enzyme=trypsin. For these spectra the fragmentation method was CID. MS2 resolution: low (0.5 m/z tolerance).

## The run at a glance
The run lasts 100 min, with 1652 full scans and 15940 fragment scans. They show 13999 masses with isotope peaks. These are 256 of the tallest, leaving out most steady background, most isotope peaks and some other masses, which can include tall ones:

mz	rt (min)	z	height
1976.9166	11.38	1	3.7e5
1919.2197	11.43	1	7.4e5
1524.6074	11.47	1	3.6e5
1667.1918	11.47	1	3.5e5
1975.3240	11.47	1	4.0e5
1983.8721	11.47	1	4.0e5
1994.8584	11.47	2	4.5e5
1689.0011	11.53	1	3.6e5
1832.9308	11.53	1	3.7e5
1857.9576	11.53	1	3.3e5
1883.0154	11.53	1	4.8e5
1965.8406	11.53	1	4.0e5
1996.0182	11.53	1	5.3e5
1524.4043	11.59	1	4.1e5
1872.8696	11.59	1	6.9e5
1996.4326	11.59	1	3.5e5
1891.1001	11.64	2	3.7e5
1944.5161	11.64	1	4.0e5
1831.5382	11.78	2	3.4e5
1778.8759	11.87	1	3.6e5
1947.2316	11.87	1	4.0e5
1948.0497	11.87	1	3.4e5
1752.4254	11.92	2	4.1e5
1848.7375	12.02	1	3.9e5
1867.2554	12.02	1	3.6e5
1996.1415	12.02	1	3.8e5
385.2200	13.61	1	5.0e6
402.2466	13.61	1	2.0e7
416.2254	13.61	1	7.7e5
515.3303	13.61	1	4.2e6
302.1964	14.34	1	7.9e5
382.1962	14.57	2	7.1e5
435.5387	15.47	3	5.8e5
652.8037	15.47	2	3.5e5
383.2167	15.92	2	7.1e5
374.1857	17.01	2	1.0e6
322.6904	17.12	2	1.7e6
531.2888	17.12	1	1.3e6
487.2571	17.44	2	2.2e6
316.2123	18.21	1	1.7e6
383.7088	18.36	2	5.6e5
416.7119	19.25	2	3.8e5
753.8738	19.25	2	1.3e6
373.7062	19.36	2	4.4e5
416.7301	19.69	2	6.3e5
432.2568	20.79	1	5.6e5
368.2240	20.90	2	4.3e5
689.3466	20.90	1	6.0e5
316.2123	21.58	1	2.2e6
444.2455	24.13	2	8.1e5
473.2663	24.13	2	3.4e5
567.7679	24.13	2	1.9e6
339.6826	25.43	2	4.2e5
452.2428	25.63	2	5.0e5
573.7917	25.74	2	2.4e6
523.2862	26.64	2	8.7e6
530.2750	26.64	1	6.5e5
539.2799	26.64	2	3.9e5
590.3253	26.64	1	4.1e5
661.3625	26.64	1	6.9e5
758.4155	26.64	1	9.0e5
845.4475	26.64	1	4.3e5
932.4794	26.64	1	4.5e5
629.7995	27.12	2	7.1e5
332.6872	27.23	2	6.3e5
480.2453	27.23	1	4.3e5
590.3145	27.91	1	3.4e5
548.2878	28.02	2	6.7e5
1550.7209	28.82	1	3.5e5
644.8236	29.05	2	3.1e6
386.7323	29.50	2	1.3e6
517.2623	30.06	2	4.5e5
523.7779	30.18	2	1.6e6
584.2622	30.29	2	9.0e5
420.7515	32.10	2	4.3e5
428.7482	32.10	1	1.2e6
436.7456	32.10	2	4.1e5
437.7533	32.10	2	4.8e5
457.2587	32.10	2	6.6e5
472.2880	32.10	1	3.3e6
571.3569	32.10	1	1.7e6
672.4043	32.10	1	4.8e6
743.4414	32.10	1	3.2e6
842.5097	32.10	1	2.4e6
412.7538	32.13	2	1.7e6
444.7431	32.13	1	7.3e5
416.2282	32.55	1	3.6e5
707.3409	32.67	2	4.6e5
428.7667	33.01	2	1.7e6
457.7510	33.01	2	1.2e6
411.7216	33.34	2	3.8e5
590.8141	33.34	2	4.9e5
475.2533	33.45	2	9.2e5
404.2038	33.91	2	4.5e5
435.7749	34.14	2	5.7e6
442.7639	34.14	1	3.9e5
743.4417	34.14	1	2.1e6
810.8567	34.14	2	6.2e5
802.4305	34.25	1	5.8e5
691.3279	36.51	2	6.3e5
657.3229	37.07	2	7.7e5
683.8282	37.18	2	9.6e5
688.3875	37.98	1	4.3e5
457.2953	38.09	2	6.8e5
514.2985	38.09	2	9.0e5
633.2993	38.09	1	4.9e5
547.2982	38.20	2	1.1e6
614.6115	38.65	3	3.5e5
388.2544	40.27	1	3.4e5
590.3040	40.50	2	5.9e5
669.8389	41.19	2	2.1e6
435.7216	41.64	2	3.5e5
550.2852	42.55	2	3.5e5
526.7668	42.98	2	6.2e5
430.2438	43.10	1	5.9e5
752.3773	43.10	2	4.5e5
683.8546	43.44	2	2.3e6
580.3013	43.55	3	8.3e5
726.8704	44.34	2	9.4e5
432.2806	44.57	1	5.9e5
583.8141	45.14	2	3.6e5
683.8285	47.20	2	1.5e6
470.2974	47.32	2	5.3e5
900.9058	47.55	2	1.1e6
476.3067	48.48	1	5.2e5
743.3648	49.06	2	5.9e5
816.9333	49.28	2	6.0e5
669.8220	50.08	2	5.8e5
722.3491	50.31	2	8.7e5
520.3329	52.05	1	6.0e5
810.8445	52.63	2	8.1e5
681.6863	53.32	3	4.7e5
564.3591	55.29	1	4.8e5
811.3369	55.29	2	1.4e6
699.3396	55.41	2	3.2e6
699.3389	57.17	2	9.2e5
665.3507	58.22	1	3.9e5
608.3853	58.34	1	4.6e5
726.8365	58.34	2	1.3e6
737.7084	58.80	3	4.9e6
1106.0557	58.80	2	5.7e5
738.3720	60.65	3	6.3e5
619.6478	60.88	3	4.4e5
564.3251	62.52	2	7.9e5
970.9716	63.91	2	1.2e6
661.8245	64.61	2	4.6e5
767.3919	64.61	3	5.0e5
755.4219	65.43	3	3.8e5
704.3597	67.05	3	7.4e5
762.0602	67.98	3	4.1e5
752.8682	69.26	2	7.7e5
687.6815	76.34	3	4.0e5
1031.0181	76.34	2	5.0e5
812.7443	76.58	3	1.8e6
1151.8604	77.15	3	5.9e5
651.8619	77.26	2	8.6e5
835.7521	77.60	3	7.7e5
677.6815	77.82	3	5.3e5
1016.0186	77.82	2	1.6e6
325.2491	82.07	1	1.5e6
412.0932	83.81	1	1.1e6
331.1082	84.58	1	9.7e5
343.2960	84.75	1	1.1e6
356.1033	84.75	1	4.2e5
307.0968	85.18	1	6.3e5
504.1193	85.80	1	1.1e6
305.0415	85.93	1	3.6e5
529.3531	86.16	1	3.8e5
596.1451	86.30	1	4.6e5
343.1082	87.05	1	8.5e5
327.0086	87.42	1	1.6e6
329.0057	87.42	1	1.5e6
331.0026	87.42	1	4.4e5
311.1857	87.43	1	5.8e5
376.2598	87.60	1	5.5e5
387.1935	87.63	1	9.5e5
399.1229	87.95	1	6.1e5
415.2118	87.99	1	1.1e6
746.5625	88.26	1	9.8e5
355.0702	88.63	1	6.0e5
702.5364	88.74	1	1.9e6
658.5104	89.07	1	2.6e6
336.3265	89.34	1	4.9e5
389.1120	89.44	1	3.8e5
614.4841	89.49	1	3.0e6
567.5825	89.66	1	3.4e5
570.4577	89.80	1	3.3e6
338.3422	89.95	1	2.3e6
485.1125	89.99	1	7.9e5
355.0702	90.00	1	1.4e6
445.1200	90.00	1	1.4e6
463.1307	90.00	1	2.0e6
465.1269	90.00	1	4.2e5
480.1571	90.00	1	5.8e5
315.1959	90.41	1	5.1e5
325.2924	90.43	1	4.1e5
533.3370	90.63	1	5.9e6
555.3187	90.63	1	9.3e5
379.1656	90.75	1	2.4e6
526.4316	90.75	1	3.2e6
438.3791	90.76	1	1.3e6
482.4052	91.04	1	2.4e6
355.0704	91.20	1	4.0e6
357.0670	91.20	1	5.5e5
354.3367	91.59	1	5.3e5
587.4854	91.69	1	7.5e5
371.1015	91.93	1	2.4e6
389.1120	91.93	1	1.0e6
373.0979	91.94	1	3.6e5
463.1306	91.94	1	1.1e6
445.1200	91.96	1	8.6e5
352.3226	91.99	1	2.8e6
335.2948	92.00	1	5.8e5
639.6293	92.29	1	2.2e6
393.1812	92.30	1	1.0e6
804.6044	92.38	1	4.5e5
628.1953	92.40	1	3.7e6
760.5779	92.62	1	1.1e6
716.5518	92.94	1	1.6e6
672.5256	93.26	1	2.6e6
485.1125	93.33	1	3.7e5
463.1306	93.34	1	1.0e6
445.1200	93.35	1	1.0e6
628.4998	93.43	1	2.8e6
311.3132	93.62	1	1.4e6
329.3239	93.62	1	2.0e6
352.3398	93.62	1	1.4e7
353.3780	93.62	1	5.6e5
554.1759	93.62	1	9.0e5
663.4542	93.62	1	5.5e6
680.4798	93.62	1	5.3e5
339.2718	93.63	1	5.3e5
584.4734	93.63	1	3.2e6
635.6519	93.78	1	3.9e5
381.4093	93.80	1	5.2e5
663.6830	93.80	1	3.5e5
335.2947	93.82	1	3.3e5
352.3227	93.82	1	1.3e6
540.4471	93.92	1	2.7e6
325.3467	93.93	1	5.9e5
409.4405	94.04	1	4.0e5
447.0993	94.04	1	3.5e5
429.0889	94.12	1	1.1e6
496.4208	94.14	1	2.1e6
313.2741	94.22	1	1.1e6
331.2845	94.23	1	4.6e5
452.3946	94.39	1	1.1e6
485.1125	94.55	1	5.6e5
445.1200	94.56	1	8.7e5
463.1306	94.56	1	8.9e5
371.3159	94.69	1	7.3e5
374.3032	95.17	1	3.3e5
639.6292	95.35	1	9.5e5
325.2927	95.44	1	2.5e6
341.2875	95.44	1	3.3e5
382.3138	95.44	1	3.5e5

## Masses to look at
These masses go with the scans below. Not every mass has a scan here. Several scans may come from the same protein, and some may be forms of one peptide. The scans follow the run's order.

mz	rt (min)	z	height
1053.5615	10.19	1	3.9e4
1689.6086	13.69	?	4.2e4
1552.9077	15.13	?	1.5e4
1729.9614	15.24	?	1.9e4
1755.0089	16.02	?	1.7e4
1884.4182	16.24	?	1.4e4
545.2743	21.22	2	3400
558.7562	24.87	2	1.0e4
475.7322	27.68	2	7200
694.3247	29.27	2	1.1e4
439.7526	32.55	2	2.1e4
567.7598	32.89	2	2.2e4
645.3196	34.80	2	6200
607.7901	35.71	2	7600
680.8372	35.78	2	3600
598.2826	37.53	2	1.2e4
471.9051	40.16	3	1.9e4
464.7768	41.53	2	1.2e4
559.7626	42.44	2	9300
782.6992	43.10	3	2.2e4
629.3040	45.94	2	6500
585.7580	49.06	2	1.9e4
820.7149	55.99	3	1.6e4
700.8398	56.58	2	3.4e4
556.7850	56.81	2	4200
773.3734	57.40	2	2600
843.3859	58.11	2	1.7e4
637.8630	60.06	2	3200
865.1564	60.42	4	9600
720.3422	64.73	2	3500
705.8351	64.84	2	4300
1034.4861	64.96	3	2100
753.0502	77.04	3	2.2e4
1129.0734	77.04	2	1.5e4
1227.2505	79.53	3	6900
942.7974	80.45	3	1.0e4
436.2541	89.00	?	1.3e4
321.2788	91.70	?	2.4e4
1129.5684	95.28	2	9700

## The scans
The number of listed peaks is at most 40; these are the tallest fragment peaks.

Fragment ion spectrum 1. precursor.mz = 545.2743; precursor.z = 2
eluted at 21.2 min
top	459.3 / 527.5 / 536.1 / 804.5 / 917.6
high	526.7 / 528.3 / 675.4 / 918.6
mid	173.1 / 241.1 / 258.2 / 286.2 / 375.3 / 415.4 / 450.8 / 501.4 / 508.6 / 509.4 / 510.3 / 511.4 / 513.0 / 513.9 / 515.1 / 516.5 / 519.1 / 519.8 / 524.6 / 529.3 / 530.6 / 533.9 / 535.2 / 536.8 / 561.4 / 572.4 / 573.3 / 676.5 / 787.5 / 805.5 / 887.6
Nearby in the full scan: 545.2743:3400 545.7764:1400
Ranked matches:
1) TAIENGEVEK (0.99)
Annotated peaks: y(3) 375.3, y(5) 561.4, y(6) 675.4, y(7) 804.5, y(8) 917.6, y(8)++ 459.3, b(2) 173.1, b(3) 286.2, b(4) 415.4, y(7)-NH3 787.5, b(5)-H2O 511.4, a(3) or y(2)-H2O 258.2, prec-H2O++ 536.1, y(6) 13C 676.5, y(7) 13C 805.5, y(8) 13C 918.6

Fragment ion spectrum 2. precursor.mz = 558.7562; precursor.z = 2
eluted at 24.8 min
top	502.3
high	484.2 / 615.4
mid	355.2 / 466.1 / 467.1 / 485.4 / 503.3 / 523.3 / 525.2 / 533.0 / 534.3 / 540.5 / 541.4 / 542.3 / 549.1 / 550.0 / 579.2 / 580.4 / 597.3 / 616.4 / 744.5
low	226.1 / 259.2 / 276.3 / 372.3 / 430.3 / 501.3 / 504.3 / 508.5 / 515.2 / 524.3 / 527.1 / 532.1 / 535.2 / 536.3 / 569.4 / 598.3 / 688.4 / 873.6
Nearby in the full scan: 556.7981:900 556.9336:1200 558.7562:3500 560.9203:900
Ranked matches:
1) ENEELPEEK (0.99)
Annotated peaks: y(2) 276.3, y(6) 744.5, y(7) 873.6, y(2)-NH3 259.2, b(2)-H2O 226.1, b(3)-H2O 355.2, b(4)-H2O 484.2, b(5)-H2O 597.3, y(4) or b(4) 502.3, y(5) or b(5) 615.4, prec-H2O++ 550.0

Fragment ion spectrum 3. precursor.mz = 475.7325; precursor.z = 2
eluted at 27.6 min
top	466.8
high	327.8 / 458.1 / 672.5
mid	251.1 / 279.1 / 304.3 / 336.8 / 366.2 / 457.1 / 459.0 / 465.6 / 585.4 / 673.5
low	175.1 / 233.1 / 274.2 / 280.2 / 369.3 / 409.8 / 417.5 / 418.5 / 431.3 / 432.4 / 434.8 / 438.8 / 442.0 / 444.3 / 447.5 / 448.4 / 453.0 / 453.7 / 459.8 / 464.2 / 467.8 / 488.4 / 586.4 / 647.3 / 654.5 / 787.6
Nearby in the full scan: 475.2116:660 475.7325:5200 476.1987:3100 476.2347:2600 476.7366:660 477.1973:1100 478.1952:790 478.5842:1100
Ranked matches:
1) YDSPAIER (0.99)
Annotated peaks: y(1) 175.1, y(2) 304.3, y(4) 488.4, y(5) 585.4, y(6) 672.5, y(6)++ 336.8, y(7) 787.6, b(2) 279.1, b(3) 366.2, b(6) 647.3, y(6)-H2O 654.5, y(6)-H2O++ 327.8, a(2) 251.1, prec-H2O++ 466.8, y(5) 13C 586.4, y(6) 13C 673.5

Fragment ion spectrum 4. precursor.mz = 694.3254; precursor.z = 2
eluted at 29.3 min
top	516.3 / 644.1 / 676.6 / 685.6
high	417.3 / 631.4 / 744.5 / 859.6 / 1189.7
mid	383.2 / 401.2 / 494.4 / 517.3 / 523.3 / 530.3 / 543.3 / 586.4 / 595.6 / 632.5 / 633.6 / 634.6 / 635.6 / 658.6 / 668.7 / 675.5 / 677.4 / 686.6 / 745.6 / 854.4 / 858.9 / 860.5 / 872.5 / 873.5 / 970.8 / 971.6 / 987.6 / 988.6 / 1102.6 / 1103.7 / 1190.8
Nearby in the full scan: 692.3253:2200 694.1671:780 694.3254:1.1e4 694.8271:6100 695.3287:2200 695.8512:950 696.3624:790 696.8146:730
Ranked matches:
1) TPSDQDLDVQNR (0.99)
Annotated peaks: y(3) 417.3, y(4) 516.3, y(5) 631.4, y(6) 744.5, y(7) 859.6, y(8) 987.6, y(8)++ 494.4, y(9) 1102.6, y(10) 1189.7, y(10)++ 595.6, y(11)++ 644.1, b(4) 401.2, b(8) 872.5, b(9) 971.6, y(10)-H2O++ 586.4, b(4)-H2O 383.2, b(8)-H2O 854.4, prec-H2O++ 685.6, y(4) 13C 517.3, y(5) 13C 632.5, y(6) 13C 745.6, y(7) 13C 860.5, b(8) 13C 873.5, y(8) 13C 988.6, y(9) 13C 1103.7, y(10) 13C 1190.8

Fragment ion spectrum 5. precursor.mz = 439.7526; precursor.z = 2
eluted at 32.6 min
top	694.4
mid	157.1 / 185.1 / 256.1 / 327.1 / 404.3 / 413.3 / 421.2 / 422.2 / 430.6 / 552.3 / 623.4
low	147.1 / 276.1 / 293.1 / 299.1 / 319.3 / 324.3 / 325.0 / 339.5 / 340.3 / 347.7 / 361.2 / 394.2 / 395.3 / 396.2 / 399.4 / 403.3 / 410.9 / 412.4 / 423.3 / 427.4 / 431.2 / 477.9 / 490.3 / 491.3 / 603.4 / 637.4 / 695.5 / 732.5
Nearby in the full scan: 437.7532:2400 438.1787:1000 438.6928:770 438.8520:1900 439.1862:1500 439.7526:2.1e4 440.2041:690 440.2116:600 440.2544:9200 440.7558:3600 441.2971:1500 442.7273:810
Ranked matches:
1) ALAAIYEK (0.99)
Annotated peaks: y(1) 147.1, y(2) 276.1, y(4) 552.3, y(5) 623.4, y(6) 694.4, y(6)++ 347.7, y(7)++ 404.3, b(2) 185.1, b(3) 256.1, b(4) 327.1, b(6) 603.4, b(7) 732.5, y(3)-H2O 421.2, a(2) 157.1, a(5) 412.4, y(6) 13C 695.5

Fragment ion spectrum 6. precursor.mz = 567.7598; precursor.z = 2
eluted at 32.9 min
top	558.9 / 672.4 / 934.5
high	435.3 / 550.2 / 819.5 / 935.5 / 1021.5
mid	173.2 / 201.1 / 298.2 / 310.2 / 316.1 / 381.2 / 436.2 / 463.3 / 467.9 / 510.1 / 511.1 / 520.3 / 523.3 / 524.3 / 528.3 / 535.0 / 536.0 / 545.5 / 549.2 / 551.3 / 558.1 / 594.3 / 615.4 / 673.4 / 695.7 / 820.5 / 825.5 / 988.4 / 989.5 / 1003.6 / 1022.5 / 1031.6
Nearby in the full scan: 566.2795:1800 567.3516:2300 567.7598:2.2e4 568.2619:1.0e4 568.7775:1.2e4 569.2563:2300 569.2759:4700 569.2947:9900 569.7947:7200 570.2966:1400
Ranked matches:
1) ISDFGSM(ox)AYK (0.99)
Annotated peaks: y(2) 310.2, y(3) 381.2, y(4) 528.3, y(5) 615.4, y(6) 672.4, y(7) 819.5, y(8) 934.5, y(8)++ 467.9, y(9) 1021.5, b(2) 201.1, b(3) 316.1, b(4) 463.3, b(5) 520.3, b(8) 825.5, b(9) 988.4, b(3)-H2O 298.2, a(2) 173.2, a(4) 435.3, prec-H2O++ 558.9, y(6) 13C 673.4, y(7) 13C 820.5, y(8) 13C 935.5, b(9) 13C 989.5, y(9) 13C 1022.5

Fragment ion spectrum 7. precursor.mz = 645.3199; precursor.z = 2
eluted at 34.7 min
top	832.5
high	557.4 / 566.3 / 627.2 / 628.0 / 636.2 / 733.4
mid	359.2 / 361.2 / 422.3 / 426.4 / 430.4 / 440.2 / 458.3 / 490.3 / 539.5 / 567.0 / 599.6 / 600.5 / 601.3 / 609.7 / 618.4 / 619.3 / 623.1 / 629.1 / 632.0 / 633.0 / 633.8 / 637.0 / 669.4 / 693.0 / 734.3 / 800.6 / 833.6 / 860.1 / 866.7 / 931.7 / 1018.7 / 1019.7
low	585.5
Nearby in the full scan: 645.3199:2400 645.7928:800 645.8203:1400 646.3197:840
Ranked matches:
1) SALSVVNEEGER (0.99)
Annotated peaks: y(3) 361.2, y(4) 490.3, y(5) 619.3, y(6) 733.4, y(7) 832.5, y(10)++ 566.3, b(4) 359.2, b(5) 458.3, b(6) 557.4, b(8) 800.6, y(5)-H2O 601.3, b(5)-H2O 440.2, b(6)-H2O 539.5, a(5) 430.4, prec-H2O++ 636.2, y(6) 13C 734.3, y(7) 13C 833.6

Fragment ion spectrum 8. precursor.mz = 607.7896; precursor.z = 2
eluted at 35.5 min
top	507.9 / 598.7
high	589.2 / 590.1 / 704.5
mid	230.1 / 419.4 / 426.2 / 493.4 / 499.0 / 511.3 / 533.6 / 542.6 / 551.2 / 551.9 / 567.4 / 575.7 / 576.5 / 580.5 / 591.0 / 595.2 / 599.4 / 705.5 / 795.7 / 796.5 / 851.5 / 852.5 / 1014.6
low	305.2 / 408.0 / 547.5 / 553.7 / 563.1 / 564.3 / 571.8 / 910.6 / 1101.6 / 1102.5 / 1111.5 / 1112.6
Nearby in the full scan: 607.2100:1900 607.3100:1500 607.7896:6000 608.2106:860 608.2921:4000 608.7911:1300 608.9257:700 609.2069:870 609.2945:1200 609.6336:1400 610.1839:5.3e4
Ranked matches:
1) LSYM(ox)N(deam)GINTGK (0.90)
2) LSYM(ox)NGIN(deam)TGK (0.05)
The fragments leave the site open.
Annotated peaks for the leading candidate: y(3) 305.2, y(4) 419.4, y(7) 704.5, y(8) 851.5, y(9) 1014.6, y(9)++ 507.9, y(10) 1101.6, y(10)++ 551.2, b(4) 511.3, b(7) 796.5, b(8) 910.6, b(4)-H2O 493.4, prec-H2O++ 598.7, y(7) 13C 705.5, y(8) 13C 852.5

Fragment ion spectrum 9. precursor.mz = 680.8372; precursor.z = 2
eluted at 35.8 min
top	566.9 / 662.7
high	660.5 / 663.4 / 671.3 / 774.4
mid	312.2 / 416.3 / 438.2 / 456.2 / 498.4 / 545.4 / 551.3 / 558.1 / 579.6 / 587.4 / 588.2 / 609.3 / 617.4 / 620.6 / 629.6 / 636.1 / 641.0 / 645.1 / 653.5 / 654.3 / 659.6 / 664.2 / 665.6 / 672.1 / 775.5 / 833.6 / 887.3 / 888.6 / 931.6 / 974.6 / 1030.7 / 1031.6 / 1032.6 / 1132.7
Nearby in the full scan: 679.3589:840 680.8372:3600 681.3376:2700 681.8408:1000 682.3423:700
Ranked matches:
1) EVTGSLNDEQLR (0.99)
Annotated peaks: y(3) 416.3, y(4) 545.4, y(5) 660.5, y(6) 774.4, y(8) 974.6, y(9) 1031.6, y(10) 1132.7, y(10)++ 566.9, b(6) 587.4, y(10)-H2O++ 558.1, b(3)-H2O 312.2, b(5)-H2O 456.2, y(6) 13C 775.5, y(9) 13C 1032.6

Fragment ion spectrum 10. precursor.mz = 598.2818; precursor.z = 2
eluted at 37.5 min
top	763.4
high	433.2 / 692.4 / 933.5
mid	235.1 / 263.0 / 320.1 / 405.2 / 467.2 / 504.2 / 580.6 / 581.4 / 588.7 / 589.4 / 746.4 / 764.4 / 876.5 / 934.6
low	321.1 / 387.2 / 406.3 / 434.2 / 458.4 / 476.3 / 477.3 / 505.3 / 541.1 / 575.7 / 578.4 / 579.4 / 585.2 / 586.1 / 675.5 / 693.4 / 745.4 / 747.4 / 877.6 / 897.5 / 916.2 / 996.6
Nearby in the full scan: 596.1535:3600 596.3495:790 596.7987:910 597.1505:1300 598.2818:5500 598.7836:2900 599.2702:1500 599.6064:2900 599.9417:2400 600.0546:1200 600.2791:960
Ranked matches:
1) DFGIANTNSEK (0.99)
Annotated peaks: y(4) 477.3, y(5) 578.4, y(6) 692.4, y(7) 763.4, y(8) 876.5, y(9) 933.5, y(9)++ 467.2, b(2) 263.0, b(3) 320.1, b(4) 433.2, b(5) 504.2, y(7)-H2O 745.4, y(7)-NH3 746.4, a(2) 235.1, a(4) 405.2, a(5) 476.3, prec-H2O++ 589.4, b(4) 13C 434.2, b(5) 13C 505.3, y(6) 13C 693.4, y(7)-NH3 13C 747.4, y(7) 13C 764.4, y(8) 13C 877.6, y(9) 13C 934.6

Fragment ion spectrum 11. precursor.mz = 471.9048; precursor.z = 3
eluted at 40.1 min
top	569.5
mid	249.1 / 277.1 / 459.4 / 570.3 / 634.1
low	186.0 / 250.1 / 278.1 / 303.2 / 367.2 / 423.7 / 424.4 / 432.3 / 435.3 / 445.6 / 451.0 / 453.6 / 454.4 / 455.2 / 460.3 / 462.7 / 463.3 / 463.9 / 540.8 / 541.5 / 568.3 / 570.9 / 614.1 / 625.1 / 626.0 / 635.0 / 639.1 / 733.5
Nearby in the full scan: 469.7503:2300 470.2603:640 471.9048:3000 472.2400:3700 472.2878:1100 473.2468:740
Ranked matches:
1) FEGYAISDVEKR (0.99)
Annotated peaks: y(8)++ 459.4, y(9)++ 540.8, y(10)++ 569.5, y(11)++ 634.1, b(2) 277.1, y(11)-H2O++ 625.1, a(2) 249.1

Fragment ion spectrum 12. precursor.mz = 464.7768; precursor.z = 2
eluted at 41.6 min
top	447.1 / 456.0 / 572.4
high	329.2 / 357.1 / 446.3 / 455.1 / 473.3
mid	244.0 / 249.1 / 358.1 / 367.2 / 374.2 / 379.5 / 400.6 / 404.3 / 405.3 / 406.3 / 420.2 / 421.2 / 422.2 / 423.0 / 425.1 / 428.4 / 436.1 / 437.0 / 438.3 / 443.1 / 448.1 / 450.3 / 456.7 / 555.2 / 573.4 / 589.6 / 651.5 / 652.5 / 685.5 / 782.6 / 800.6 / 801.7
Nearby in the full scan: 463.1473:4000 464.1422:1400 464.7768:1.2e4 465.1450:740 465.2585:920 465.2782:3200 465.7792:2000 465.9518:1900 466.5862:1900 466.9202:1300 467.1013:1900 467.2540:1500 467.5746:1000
Ranked matches:
1) GADIVVNLK (0.99)
Annotated peaks: y(3) 374.2, y(4) 473.3, y(5) 572.4, y(6) 685.5, y(7) 800.6, y(7)++ 400.6, b(3) 244.0, b(4) 357.1, b(6) 555.2, prec-H2O++ 456.0, b(4) 13C 358.1, y(5) 13C 573.4, y(7) 13C 801.7

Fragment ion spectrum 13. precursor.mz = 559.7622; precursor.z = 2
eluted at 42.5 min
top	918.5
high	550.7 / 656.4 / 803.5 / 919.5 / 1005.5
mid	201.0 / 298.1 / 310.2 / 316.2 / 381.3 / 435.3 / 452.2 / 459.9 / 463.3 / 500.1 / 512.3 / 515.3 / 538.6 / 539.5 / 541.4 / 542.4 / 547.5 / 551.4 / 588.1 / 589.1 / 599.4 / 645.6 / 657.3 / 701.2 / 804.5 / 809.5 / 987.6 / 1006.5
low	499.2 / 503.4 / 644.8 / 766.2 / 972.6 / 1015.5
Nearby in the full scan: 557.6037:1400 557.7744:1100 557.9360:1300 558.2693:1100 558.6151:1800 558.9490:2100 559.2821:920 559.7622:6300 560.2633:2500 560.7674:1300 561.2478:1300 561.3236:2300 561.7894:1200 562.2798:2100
Against scan 6, this peptide measures about 16.00 Da lighter. Shared peaks include scan 6's b(2), b(3), b(4), y(2) and y(3). Moved by the same mass: that scan's b(8) to 809.5, b(9) to 972.6, y(4) to 512.3, y(5) to 599.4, y(6) to 656.4.
Ranked matches:
1) ISDFGSMAYK (0.99)
Annotated peaks: y(2) 310.2, y(3) 381.3, y(4) 512.3, y(5) 599.4, y(6) 656.4, y(7) 803.5, y(8) 918.5, y(8)++ 459.9, y(9) 1005.5, b(2) 201.0, b(3) 316.2, b(4) 463.3, b(8) 809.5, b(9) 972.6, y(9)-H2O 987.6, b(3)-H2O 298.1, a(4) 435.3, prec-H2O++ 550.7, y(6) 13C 657.3, y(7) 13C 804.5, y(8) 13C 919.5, y(9) 13C 1006.5

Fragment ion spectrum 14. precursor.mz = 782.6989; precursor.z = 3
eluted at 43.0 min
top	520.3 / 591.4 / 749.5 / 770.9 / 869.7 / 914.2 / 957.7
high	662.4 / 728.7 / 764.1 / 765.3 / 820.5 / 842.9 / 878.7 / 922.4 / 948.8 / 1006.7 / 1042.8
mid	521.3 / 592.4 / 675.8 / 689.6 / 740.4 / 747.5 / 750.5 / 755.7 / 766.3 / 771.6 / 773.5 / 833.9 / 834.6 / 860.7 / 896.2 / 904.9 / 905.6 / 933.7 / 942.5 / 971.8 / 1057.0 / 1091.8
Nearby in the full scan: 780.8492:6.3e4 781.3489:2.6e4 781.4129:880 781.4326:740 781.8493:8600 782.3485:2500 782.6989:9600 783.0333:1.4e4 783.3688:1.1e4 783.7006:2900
Ranked matches:
1) DFGIANTNSEKYDAASAAGGATSK (0.99)
Annotated peaks: y(6) 520.3, y(7) 591.4, y(8) 662.4, y(9) 749.5, y(10) 820.5, y(19)++ 922.4, y(20)++ 957.7, y(22)++ 1042.8, b(13)++ 728.7, b(14)++ 764.1, b(16)++ 842.9, b(17)++ 878.7, b(18)++ 914.2, b(19)++ 942.5, b(22)++ 1057.0, b(19)-H2O++ 933.7, b(21)++ or y(12) 1006.7, y(6) 13C 521.3, y(7) 13C 592.4, y(9) 13C 750.5

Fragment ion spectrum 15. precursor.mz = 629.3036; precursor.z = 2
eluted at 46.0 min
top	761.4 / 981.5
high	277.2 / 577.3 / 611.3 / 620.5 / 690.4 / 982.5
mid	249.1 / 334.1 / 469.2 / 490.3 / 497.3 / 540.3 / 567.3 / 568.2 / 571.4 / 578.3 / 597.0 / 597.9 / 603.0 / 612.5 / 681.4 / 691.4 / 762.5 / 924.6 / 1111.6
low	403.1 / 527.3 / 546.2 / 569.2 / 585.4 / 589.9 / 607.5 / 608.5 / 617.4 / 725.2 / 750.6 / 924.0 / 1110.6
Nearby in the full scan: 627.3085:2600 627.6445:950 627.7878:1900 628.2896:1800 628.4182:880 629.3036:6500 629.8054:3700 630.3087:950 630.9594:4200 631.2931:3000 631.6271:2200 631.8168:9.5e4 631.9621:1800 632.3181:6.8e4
Ranked matches:
1) FEGYAISDVEK (0.99)
Annotated peaks: y(4) 490.3, y(5) 577.3, y(6) 690.4, y(7) 761.4, y(8) 924.6, y(9) 981.5, y(10) 1110.6, b(2) 277.2, b(3) 334.1, b(4) 497.3, b(5) 568.2, b(6) 681.4, b(10) 1111.6, a(2) 249.1, a(4) 469.2, a(5) 540.3, prec-H2O++ 620.5, b(5) 13C 569.2, y(5) 13C 578.3, y(6) 13C 691.4, y(7) 13C 762.5

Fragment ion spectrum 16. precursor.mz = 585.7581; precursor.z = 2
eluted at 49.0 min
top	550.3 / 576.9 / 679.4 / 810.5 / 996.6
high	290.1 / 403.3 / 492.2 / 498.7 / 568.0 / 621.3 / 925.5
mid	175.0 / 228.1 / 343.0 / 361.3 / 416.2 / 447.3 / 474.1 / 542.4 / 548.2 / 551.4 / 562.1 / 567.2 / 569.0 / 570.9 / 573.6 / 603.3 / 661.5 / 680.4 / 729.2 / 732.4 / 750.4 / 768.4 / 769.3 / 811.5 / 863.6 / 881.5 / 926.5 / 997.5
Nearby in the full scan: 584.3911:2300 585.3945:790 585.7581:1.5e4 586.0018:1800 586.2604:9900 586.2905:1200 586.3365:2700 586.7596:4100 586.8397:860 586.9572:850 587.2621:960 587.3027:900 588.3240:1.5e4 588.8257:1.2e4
Ranked matches:
1) SSADMEFLDR (0.99)
Annotated peaks: y(2) 290.1, y(3) 403.3, y(4) 550.3, y(5) 679.4, y(6) 810.5, y(7) 925.5, y(8) 996.6, y(8)++ 498.7, y(9)++ 542.4, b(4) 361.3, b(5) 492.2, b(6) 621.3, b(7) 768.4, b(8) 881.5, y(5)-H2O 661.5, b(3)-H2O 228.1, b(6)-H2O 603.3, b(7)-H2O 750.4, b(2) or y(1) 175.0, prec-H2O++ 576.9, y(4) 13C 551.4, y(5) 13C 680.4, b(7) 13C 769.3, y(6) 13C 811.5, y(7) 13C 926.5, y(8) 13C 997.5

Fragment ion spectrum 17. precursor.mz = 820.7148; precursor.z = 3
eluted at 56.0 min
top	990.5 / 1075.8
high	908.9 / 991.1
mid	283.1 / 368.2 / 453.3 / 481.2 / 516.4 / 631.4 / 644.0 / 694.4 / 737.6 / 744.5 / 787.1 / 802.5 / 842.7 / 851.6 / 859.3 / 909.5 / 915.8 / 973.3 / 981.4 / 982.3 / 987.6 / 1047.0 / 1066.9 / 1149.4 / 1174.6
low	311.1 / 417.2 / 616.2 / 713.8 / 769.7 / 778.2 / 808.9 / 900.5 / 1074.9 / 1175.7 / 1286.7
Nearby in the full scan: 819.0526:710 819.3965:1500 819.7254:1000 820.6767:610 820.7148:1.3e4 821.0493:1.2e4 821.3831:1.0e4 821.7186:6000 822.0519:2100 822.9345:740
Compared with scan 4, the neutral mass is about 1072.49 Da heavier. The peaks in common include that scan's y(3), y(4), y(5), y(6), y(8) and y(11)++.
Ranked matches:
1) YFGIYDEGKTPSDQDLDVQNR (0.99)
Annotated peaks: y(3) 417.2, y(4) 516.4, y(5) 631.4, y(6) 744.5, y(8) 987.6, y(11) 1286.7, y(11)++ 644.0, y(12)++ 694.4, y(14)++ 787.1, y(15)++ 851.6, y(16)++ 908.9, y(17)++ 990.5, y(18)++ 1047.0, y(19)++ 1075.8, y(20)++ 1149.4, b(2) 311.1, b(3) 368.2, b(4) 481.2, b(10) 1174.6, b(13)++ 737.6, b(16)++ 915.8, b(17)++ 973.3, a(2) 283.1, a(4) 453.3, b(15)++ or y(7) 859.3, b(10) 13C 1175.7

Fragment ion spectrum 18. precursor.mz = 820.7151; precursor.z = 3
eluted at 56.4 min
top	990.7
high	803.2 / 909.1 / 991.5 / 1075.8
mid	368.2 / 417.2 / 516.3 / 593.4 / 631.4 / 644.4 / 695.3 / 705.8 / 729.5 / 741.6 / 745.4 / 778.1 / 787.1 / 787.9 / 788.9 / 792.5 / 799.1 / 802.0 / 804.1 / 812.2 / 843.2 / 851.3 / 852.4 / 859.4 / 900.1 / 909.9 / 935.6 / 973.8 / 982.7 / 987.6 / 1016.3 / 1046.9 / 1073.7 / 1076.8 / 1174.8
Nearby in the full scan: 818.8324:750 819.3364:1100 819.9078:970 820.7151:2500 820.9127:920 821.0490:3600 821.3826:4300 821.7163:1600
The same precursor as scan 17 and at about the same time. The peaks in common include that scan's y(4), y(5), y(8), y(14)++, y(15)++, y(16)++, y(17)++ and y(19)++.
Ranked matches:
1) YFGIYDEGKTPSDQDLDVQNR (0.99)
Annotated peaks: y(3) 417.2, y(4) 516.3, y(5) 631.4, y(7) 859.4, y(8) 987.6, y(14)++ 787.1, y(15)++ 851.3, y(16)++ 909.1, y(17)++ 990.7, y(19)++ 1075.8, b(3) 368.2, b(5) 644.4, b(9) 1073.7, b(10) 1174.8, y(14)-H2O++ 778.1, y(16)-H2O++ 900.1, b(14)-H2O++ 792.5

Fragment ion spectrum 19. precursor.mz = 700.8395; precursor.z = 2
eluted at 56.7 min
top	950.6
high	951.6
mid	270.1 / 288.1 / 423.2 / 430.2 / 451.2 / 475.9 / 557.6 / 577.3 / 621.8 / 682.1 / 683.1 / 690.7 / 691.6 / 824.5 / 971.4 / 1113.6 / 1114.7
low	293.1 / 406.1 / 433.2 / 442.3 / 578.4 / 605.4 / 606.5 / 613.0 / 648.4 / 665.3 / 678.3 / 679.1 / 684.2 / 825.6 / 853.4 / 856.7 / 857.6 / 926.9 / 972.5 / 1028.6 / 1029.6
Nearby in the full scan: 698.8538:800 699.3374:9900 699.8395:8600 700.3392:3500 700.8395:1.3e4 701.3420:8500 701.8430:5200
Ranked matches:
1) ASEYPYIFGPEK (0.99)
Annotated peaks: y(4) 430.2, y(5) 577.3, y(7) 853.4, y(8) 950.6, y(8)++ 475.9, y(9) 1113.6, y(9)++ 557.6, y(10)++ 621.8, y(11)++ 665.3, b(3) 288.1, b(4) 451.2, b(7) 824.5, b(8) 971.4, b(9) 1028.6, b(3)-H2O 270.1, b(4)-H2O 433.2, a(4) 423.2, prec-H2O++ 691.6, y(5) 13C 578.4, b(7) 13C 825.6, y(8) 13C 951.6, b(8) 13C 972.5, b(9) 13C 1029.6, y(9) 13C 1114.7

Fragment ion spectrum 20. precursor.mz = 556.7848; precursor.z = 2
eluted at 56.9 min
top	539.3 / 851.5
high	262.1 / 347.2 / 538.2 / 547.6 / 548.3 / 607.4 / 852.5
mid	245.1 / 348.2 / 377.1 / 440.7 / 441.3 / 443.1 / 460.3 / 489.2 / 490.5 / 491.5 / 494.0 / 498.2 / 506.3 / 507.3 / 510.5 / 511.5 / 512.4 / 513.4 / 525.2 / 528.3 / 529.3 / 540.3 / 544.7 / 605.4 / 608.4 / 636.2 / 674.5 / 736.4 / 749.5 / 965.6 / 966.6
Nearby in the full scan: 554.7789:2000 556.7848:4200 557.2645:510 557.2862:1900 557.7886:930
Ranked matches:
1) FNDEFLSIK (0.99)
Annotated peaks: y(3) 347.2, y(4) 460.3, y(5) 607.4, y(6) 736.4, y(7) 851.5, y(8) 965.6, b(2) 262.1, b(3) 377.1, b(2)-NH3 245.1, b(4)-NH3 489.2, b(5)-NH3 636.2, prec-H2O++ 547.6, y(5) 13C 608.4, y(7) 13C 852.5

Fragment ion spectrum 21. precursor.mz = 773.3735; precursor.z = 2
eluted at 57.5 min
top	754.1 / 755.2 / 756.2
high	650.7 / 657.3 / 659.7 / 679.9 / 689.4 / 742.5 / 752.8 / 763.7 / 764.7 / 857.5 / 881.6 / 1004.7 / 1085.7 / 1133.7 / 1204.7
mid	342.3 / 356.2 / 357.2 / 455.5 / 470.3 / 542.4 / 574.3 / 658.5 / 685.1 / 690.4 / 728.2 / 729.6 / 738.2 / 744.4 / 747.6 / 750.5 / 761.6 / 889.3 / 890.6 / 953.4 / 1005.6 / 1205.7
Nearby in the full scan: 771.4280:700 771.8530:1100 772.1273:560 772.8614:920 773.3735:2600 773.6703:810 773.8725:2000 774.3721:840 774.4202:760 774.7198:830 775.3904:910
Ranked matches:
1) DIIAEDLSDNADVR (0.99)
Annotated peaks: y(5) 574.3, y(6) 689.4, y(8) 889.3, y(9) 1004.7, y(10) 1133.7, y(11) 1204.7, y(12)++ 659.7, b(3) 342.3, b(5) 542.4, b(6) 657.3, b(8) 857.5, b(6) 13C 658.5, y(6) 13C 690.4, y(9) 13C 1005.6, y(11) 13C 1205.7

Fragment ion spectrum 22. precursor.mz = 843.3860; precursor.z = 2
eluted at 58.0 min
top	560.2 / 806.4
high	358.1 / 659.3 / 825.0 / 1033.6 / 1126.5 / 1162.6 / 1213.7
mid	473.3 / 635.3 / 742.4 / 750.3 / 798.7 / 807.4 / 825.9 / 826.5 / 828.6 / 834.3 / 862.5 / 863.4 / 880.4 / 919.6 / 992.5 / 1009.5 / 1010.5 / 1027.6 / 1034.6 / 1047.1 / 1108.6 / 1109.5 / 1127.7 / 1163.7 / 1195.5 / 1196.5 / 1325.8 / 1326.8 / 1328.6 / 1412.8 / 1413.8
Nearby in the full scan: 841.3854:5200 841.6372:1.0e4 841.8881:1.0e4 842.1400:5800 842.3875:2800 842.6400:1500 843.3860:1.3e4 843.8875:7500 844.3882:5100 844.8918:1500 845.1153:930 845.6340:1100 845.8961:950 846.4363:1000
Ranked matches:
1) SDASYENLFVSDPNK (0.99)
Annotated peaks: y(3) 358.1, y(4) 473.3, y(5) 560.2, y(6) 659.3, y(7) 806.4, y(8) 919.6, y(9) 1033.6, y(10) 1162.6, y(11) 1325.8, y(12) 1412.8, y(13)++ 742.4, b(8) 880.4, b(9) 1027.6, b(10) 1126.5, b(11) 1213.7, b(12) 1328.6, b(6)-H2O 635.3, b(7)-NH3 750.3, b(8)-H2O 862.5, b(8)-NH3 863.4, b(9)-H2O 1009.5, b(9)-NH3 1010.5, b(10)-H2O 1108.6, b(10)-NH3 1109.5, b(11)-H2O 1195.5, prec-H2O++ 834.3, y(7) 13C 807.4, y(9) 13C 1034.6, b(10) 13C 1127.7, y(10) 13C 1163.7, y(11) 13C 1326.8, y(12) 13C 1413.8

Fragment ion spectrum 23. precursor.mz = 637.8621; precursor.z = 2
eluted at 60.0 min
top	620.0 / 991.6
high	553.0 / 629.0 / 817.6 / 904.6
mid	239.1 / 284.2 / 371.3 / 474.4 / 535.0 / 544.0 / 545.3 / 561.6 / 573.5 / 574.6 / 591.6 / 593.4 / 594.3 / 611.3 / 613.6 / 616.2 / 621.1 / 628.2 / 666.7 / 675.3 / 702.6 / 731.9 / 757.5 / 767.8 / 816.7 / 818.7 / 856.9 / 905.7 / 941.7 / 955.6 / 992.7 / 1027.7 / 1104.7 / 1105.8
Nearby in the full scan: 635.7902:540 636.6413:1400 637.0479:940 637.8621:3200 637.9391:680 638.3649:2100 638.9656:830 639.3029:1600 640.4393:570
Ranked matches: no peptide assigned

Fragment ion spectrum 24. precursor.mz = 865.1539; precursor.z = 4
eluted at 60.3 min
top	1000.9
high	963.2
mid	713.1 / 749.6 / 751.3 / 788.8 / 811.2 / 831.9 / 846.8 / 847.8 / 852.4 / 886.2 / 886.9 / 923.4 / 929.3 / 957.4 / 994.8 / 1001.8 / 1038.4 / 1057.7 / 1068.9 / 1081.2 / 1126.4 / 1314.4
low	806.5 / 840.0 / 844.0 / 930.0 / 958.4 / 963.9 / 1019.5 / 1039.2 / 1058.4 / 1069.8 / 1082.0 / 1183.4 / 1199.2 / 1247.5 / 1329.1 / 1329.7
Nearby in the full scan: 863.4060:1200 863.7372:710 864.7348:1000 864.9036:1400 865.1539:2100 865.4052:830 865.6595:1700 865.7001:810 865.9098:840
Ranked matches:
1) TDAGILTEYEIDTENNDHLGPDAVTNPGKDN(deam)K (0.25)
2) TDAGILTEYEIDTENNDHLGPDAVTN(deam)PGKDNK (0.20)
3) TDAGILTEYEIDTENN(deam)DHLGPDAVTNPGKDNK (0.15)
4) TDAGILTEYEIDTEN(deam)NDHLGPDAVTNPGKDNK (0.15)
The fragments leave the site open.
Annotated peaks for the leading candidate: y(16)++ 840.0, y(20)++ 1068.9, y(21)++ 1126.4, y(23)++ 1247.5, y(24)++ 1329.1, y(26)+++ 963.2, y(27)+++ 1000.9, y(28)+++ 1038.4, y(29)+++ 1057.7, y(30)+++ 1081.2

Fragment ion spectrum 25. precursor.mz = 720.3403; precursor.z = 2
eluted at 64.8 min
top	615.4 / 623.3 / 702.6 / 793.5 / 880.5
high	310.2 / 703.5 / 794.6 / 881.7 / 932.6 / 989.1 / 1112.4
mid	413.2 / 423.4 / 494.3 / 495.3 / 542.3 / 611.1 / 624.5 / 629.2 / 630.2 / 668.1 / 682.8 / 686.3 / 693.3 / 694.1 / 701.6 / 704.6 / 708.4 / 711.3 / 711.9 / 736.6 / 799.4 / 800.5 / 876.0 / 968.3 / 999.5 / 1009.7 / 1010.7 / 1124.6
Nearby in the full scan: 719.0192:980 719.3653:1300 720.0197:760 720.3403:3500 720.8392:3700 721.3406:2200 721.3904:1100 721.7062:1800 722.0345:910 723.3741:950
Ranked matches:
1) EWDESGIEALYK (0.99)
Annotated peaks: y(2) 310.2, y(3) 423.4, y(4) 494.3, y(5) 623.3, y(6) 736.6, y(7) 793.5, y(8) 880.5, y(10) 1124.6, b(3)-H2O 413.2, b(4)-H2O 542.3, b(5)-H2O 629.2, b(6)-H2O 686.3, b(7)-H2O 799.4, b(9)-H2O 999.5, b(10)-H2O 1112.4, prec-H2O++ 711.3, y(5) 13C 624.5, y(7) 13C 794.6, y(8) 13C 881.7

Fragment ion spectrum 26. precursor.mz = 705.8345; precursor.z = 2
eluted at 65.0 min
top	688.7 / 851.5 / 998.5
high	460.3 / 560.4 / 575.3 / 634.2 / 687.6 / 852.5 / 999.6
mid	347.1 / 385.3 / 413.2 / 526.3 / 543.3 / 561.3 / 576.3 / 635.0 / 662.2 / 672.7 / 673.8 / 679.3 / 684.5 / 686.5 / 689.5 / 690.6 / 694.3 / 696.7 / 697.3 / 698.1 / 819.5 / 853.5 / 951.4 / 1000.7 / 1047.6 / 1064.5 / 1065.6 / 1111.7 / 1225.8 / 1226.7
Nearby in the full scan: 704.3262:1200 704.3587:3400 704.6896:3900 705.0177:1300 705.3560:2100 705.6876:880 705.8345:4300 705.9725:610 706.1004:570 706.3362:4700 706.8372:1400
Ranked matches:
1) GQNLFFEDIGDR (0.99)
Annotated peaks: y(3) 347.1, y(4) 460.3, y(5) 575.3, y(7) 851.5, y(8) 998.5, y(9) 1111.7, y(10) 1225.8, b(4) 413.2, b(5) 560.4, b(8) 951.4, b(9) 1064.5, b(5)-NH3 543.3, b(7)-NH3 819.5, a(4) 385.3, prec-H2O++ 696.7, b(5) 13C 561.3, y(5) 13C 576.3, y(7) 13C 852.5, y(8) 13C 999.6, b(9) 13C 1065.6, y(10) 13C 1226.7

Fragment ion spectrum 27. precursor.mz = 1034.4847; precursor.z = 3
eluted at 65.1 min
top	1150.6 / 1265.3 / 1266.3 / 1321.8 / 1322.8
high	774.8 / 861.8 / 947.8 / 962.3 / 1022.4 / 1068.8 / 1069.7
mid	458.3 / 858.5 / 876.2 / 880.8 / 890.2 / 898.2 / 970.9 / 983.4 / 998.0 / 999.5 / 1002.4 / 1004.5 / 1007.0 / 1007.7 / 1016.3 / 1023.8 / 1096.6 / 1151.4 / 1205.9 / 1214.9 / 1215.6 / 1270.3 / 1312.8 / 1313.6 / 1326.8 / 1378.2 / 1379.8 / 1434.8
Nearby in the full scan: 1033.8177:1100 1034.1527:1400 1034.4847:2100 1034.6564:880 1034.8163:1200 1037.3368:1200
Ranked matches:
1) TDAGILTEYEIDTENNDHLGPDAVTNPGK isolated at M+2 (0.40)
2) TDAGILTEYEIDTEN(deam)NDHLGPDAVTNPGK isolated at M+1 (0.25)
3) TDAGILTEYEIDTENN(deam)DHLGPDAVTNPGK isolated at M+1 (0.15)
4) TDAGILTEYEIDTENNDHLGPDAVTN(deam)PGK isolated at M+1 (0.05)
Deamidation and a 13C precursor both add about 1 Da.
Annotated peaks for the leading candidate: y(12) 1205.9, y(14) 1434.8, y(15)++ 774.8, y(17)++ 890.2, y(18)++ 947.8, y(22)++ 1214.9, y(23)++ 1265.3, y(25)++ 1378.2, b(5) 458.3, y(24)-H2O++ 1312.8, b(18)-H2O++ 1007.7, y(11) or y(20)++ 1068.8, b(12) or y(24)++ 1321.8

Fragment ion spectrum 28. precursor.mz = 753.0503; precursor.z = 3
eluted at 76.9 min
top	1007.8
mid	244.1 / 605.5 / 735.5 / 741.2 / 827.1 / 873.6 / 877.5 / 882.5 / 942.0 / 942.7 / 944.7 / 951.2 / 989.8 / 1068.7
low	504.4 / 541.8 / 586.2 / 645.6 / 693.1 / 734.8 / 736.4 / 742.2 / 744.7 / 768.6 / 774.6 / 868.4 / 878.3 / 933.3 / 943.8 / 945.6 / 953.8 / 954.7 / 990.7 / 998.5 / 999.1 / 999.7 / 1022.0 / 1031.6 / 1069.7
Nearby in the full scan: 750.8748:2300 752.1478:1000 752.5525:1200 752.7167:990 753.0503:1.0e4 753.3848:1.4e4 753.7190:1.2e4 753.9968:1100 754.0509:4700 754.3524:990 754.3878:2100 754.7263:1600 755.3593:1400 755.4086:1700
Ranked matches:
1) LFGEVVEVASSADANYTFIPK (0.99)
Annotated peaks: y(4) 504.4, y(5) 605.5, y(6) 768.6, y(7) 882.5, y(8) 953.8, y(9) 1068.7, y(13)++ 693.1, b(6) 645.6, b(7) 774.6, b(8) 873.6, b(9) 944.7, b(10) 1031.6, b(16)++ 827.1, b(18)++ 951.2, b(19)++ 1007.8, b(18)-H2O++ 942.0, b(9) 13C 945.6, y(8) 13C 954.7, y(9) 13C 1069.7

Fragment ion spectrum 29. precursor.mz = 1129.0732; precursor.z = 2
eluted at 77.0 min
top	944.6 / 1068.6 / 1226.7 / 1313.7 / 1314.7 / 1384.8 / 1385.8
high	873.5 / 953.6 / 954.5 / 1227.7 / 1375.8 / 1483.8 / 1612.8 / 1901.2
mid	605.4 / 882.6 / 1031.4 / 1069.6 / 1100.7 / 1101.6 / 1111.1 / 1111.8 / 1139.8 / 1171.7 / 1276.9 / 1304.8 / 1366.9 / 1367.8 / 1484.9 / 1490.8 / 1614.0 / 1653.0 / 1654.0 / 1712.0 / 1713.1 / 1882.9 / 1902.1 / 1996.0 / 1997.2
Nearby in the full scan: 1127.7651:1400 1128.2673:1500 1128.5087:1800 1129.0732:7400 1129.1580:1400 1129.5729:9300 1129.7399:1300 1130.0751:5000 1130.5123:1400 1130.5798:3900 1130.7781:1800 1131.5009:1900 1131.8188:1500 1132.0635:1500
Same neutral mass as scan 28, at another charge and at about the same time. Recurring here: scan 28's b(8), b(9), y(5), y(7), y(8) and y(9).
Ranked matches:
1) LFGEVVEVASSADANYTFIPK (0.99)
Annotated peaks: y(5) 605.4, y(7) 882.6, y(8) 953.6, y(9) 1068.6, y(10) 1139.8, y(11) 1226.7, y(12) 1313.7, y(13) 1384.8, y(14) 1483.8, y(15) 1612.8, y(16) 1712.0, b(8) 873.5, b(9) 944.6, b(13) 1304.8, b(14) 1375.8, b(16) 1653.0, b(18) 1901.2, b(11)-H2O 1100.7, b(12)-H2O 1171.7, b(18)-H2O 1882.9, b(19)-H2O 1996.0, y(8) 13C 954.5, y(9) 13C 1069.6, b(11)-H2O 13C 1101.6, y(11) 13C 1227.7, y(12) 13C 1314.7, y(13) 13C 1385.8, y(14) 13C 1484.9, b(16) 13C 1654.0, y(16) 13C 1713.1, b(18) 13C 1902.1

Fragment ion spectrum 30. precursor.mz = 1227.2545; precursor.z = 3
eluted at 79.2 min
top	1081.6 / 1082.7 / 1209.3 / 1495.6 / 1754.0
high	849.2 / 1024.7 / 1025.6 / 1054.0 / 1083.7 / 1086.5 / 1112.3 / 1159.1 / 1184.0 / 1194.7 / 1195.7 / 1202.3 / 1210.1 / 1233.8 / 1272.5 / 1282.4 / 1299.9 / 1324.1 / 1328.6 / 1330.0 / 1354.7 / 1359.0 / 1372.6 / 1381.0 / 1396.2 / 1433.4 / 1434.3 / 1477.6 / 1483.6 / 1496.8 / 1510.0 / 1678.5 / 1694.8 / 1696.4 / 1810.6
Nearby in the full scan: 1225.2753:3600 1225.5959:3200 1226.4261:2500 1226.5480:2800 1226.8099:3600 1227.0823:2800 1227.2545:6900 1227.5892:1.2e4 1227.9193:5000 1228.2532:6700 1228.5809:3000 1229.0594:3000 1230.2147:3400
Ranked matches:
1) TAIENGEVEKTDVANEILGSIDDALGSDNLDDAFK isolated at M+1 (0.40)
2) TAIEN(deam)GEVEKTDVANEILGSIDDALGSDNLDDAFK (0.10)
3) TAIENGEVEKTDVAN(deam)EILGSIDDALGSDNLDDAFK (0.05)
Annotated peaks for the leading candidate: y(9) 1024.7, y(10) 1081.6, y(11) 1194.7, y(14) 1495.6, y(27)++ 1433.4, y(33)++ 1754.0, b(25)++ 1299.9, b(26)++ 1328.6, y(9) 13C 1025.6, y(10) 13C 1082.7, y(11) 13C 1195.7

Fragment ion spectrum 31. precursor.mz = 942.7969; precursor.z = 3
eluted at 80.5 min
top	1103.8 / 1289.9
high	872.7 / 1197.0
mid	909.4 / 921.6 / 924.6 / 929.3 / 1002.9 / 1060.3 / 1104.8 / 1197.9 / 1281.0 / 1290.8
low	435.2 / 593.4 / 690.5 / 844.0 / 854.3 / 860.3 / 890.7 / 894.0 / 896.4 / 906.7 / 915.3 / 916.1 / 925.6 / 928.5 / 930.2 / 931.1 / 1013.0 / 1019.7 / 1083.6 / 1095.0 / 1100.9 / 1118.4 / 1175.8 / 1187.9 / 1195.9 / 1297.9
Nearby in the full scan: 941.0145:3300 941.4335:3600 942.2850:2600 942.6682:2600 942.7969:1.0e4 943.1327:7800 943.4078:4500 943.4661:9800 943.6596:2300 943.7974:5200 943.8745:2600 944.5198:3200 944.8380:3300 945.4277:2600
Ranked matches:
1) TM(ox)WWSDFIGELVVAGVESIGTNDKR (0.98)
Annotated peaks: y(6) 690.5, y(10) 1118.4, y(16)++ 844.0, y(17)++ 872.7, y(18)++ 929.3, y(19)++ 1002.9, y(21)++ 1103.8, y(22)++ 1197.0, y(23)++ 1289.9, y(23)+++ 860.3, b(3) 435.2, b(8) 1083.6, y(20)++ or b(19)-H2O++ 1060.3

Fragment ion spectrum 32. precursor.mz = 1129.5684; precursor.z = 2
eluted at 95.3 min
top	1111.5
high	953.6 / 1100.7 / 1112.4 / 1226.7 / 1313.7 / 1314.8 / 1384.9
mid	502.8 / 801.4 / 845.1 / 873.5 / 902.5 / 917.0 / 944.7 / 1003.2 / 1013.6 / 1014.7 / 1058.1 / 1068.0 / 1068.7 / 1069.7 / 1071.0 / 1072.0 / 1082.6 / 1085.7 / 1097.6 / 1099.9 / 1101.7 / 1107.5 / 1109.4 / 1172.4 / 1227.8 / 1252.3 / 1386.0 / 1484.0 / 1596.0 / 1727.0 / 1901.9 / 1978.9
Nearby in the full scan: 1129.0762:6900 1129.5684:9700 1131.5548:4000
Ranked matches:
1) LFGEVVEVASSADANYTFIPK isolated at M+1 (0.90)
Annotated peaks: y(8) 953.6, y(9) 1068.7, y(11) 1226.7, y(12) 1313.7, y(13) 1384.9, y(14) 1484.0, b(8) 873.5, b(9) 944.7, y(15)-NH3 1596.0, b(10)-H2O 1013.6, b(11)-H2O 1100.7, b(11)-H2O 13C 1101.7, y(11) 13C 1227.8, y(12) 13C 1314.8, y(13) 13C 1386.0

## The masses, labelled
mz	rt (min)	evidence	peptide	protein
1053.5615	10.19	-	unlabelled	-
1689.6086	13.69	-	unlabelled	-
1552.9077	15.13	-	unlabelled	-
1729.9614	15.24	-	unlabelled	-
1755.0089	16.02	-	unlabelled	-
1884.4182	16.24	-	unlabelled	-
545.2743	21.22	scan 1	TAIENGEVEK	Uncharacterized protein (A0A1M6E648)
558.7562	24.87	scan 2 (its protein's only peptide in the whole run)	ENEELPEEK	tsf (rests on one peptide)
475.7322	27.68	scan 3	YDSPAIER	Beta-glucosidase (A0A1M5WEZ6)
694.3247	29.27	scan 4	TPSDQDLDVQNR	Uncharacterized protein (A0A1M6E648)
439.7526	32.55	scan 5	ALAAIYEK	Uncharacterized protein (A0A1M6E648)
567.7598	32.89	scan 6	ISDFGSM(ox)AYK	Uncharacterized protein (A0A1M6E648)
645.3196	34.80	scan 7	SALSVVNEEGER	Beta-glucosidase (A0A1M5WEZ6)
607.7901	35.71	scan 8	LSYM(ox)N(deam)GINTGK (site uncertain)	Ech hydrogenase subunit A (A0A1M5YMR2)
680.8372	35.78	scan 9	EVTGSLNDEQLR	S1 motif domain-containing protein (A0A1M6AHX5)
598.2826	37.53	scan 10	DFGIANTNSEK	Uncharacterized protein (A0A1M6E648)
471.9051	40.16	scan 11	FEGYAISDVEKR	Uncharacterized protein (A0A1M6E648)
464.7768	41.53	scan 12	GADIVVNLK	Uncharacterized protein (A0A1M6E648)
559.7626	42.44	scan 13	ISDFGSMAYK	Uncharacterized protein (A0A1M6E648)
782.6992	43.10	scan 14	DFGIANTNSEKYDAASAAGGATSK	Uncharacterized protein (A0A1M6E648)
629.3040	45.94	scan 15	FEGYAISDVEK	Uncharacterized protein (A0A1M6E648)
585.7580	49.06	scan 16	SSADMEFLDR	Uncharacterized protein (A0A1M6E648)
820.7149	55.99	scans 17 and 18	YFGIYDEGKTPSDQDLDVQNR	Uncharacterized protein (A0A1M6E648)
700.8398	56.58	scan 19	ASEYPYIFGPEK	Uncharacterized protein (A0A1M6E648)
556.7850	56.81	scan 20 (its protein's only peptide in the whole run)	FNDEFLSIK	Membrane-bound acyltransferase YfiQ, involved in biofilm formation (A0A1M5YZY9) (rests on one peptide)
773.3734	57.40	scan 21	DIIAEDLSDNADVR	S1 motif domain-containing protein (A0A1M6AHX5)
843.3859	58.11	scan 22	SDASYENLFVSDPNK	Uncharacterized protein (A0A1M6E648)
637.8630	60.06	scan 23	unlabelled	-
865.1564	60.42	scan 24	TDAGILTEYEIDTENNDHLGPDAVTNPGKDN(deam)K (only a guess)	Uncharacterized protein (A0A1M6E648), if the peptide is right
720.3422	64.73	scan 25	EWDESGIEALYK	Uncharacterized protein (A0A1M6E648)
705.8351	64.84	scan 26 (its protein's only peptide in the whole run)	GQNLFFEDIGDR	Alpha/beta hydrolase family protein (A0A1M5Z389) (rests on one peptide)
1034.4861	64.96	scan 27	TDAGILTEYEIDTENNDHLGPDAVTNPGK isolated at M+2 (uncertain)	Uncharacterized protein (A0A1M6E648)
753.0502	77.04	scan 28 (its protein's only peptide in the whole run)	LFGEVVEVASSADANYTFIPK	serC (rests on one peptide)
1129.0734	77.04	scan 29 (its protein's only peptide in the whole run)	LFGEVVEVASSADANYTFIPK	serC (rests on one peptide)
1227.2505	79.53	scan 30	TAIENGEVEKTDVANEILGSIDDALGSDNLDDAFK isolated at M+1 (only a guess)	Uncharacterized protein (A0A1M6E648), if the peptide is right
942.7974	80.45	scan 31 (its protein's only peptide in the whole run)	TM(ox)WWSDFIGELVVAGVESIGTNDKR	Uncharacterized protein (A0AA37I2F4) (rests on one peptide)
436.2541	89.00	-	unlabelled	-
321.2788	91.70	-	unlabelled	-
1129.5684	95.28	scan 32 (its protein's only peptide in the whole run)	LFGEVVEVASSADANYTFIPK isolated at M+1	serC (rests on one peptide)

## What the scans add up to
- Scans 1, 4, 5, 6, 10, 11, 12, 13, 14, 15, 16, 17, 18, 19, 22, 25 and 27: 15 peptides of Uncharacterized protein (SAMN02745229_03674, A0A1M6E648, Butyrivibrio fibrisolvens). These scans cover residues 3-26, 126-133, 166-177, 221-229, 280-291, 300-320, 354-363, 393-421, 480-489, 493-507, 746-755 and 855-866 of its 971 residues. Scans 24 and 30 may belong here too.
- Scans 3 and 7: 2 peptides of Beta-glucosidase (SAMN02745229_01025, A0A1M5WEZ6, Butyrivibrio fibrisolvens). These scans cover residues 28-35 and 656-667 of its 702 residues.
- Scans 9 and 21: 2 peptides of S1 motif domain-containing protein (SAMN02745229_02969, A0A1M6AHX5, Butyrivibrio fibrisolvens). These scans cover residues 40-51 and 168-181 of its 812 residues.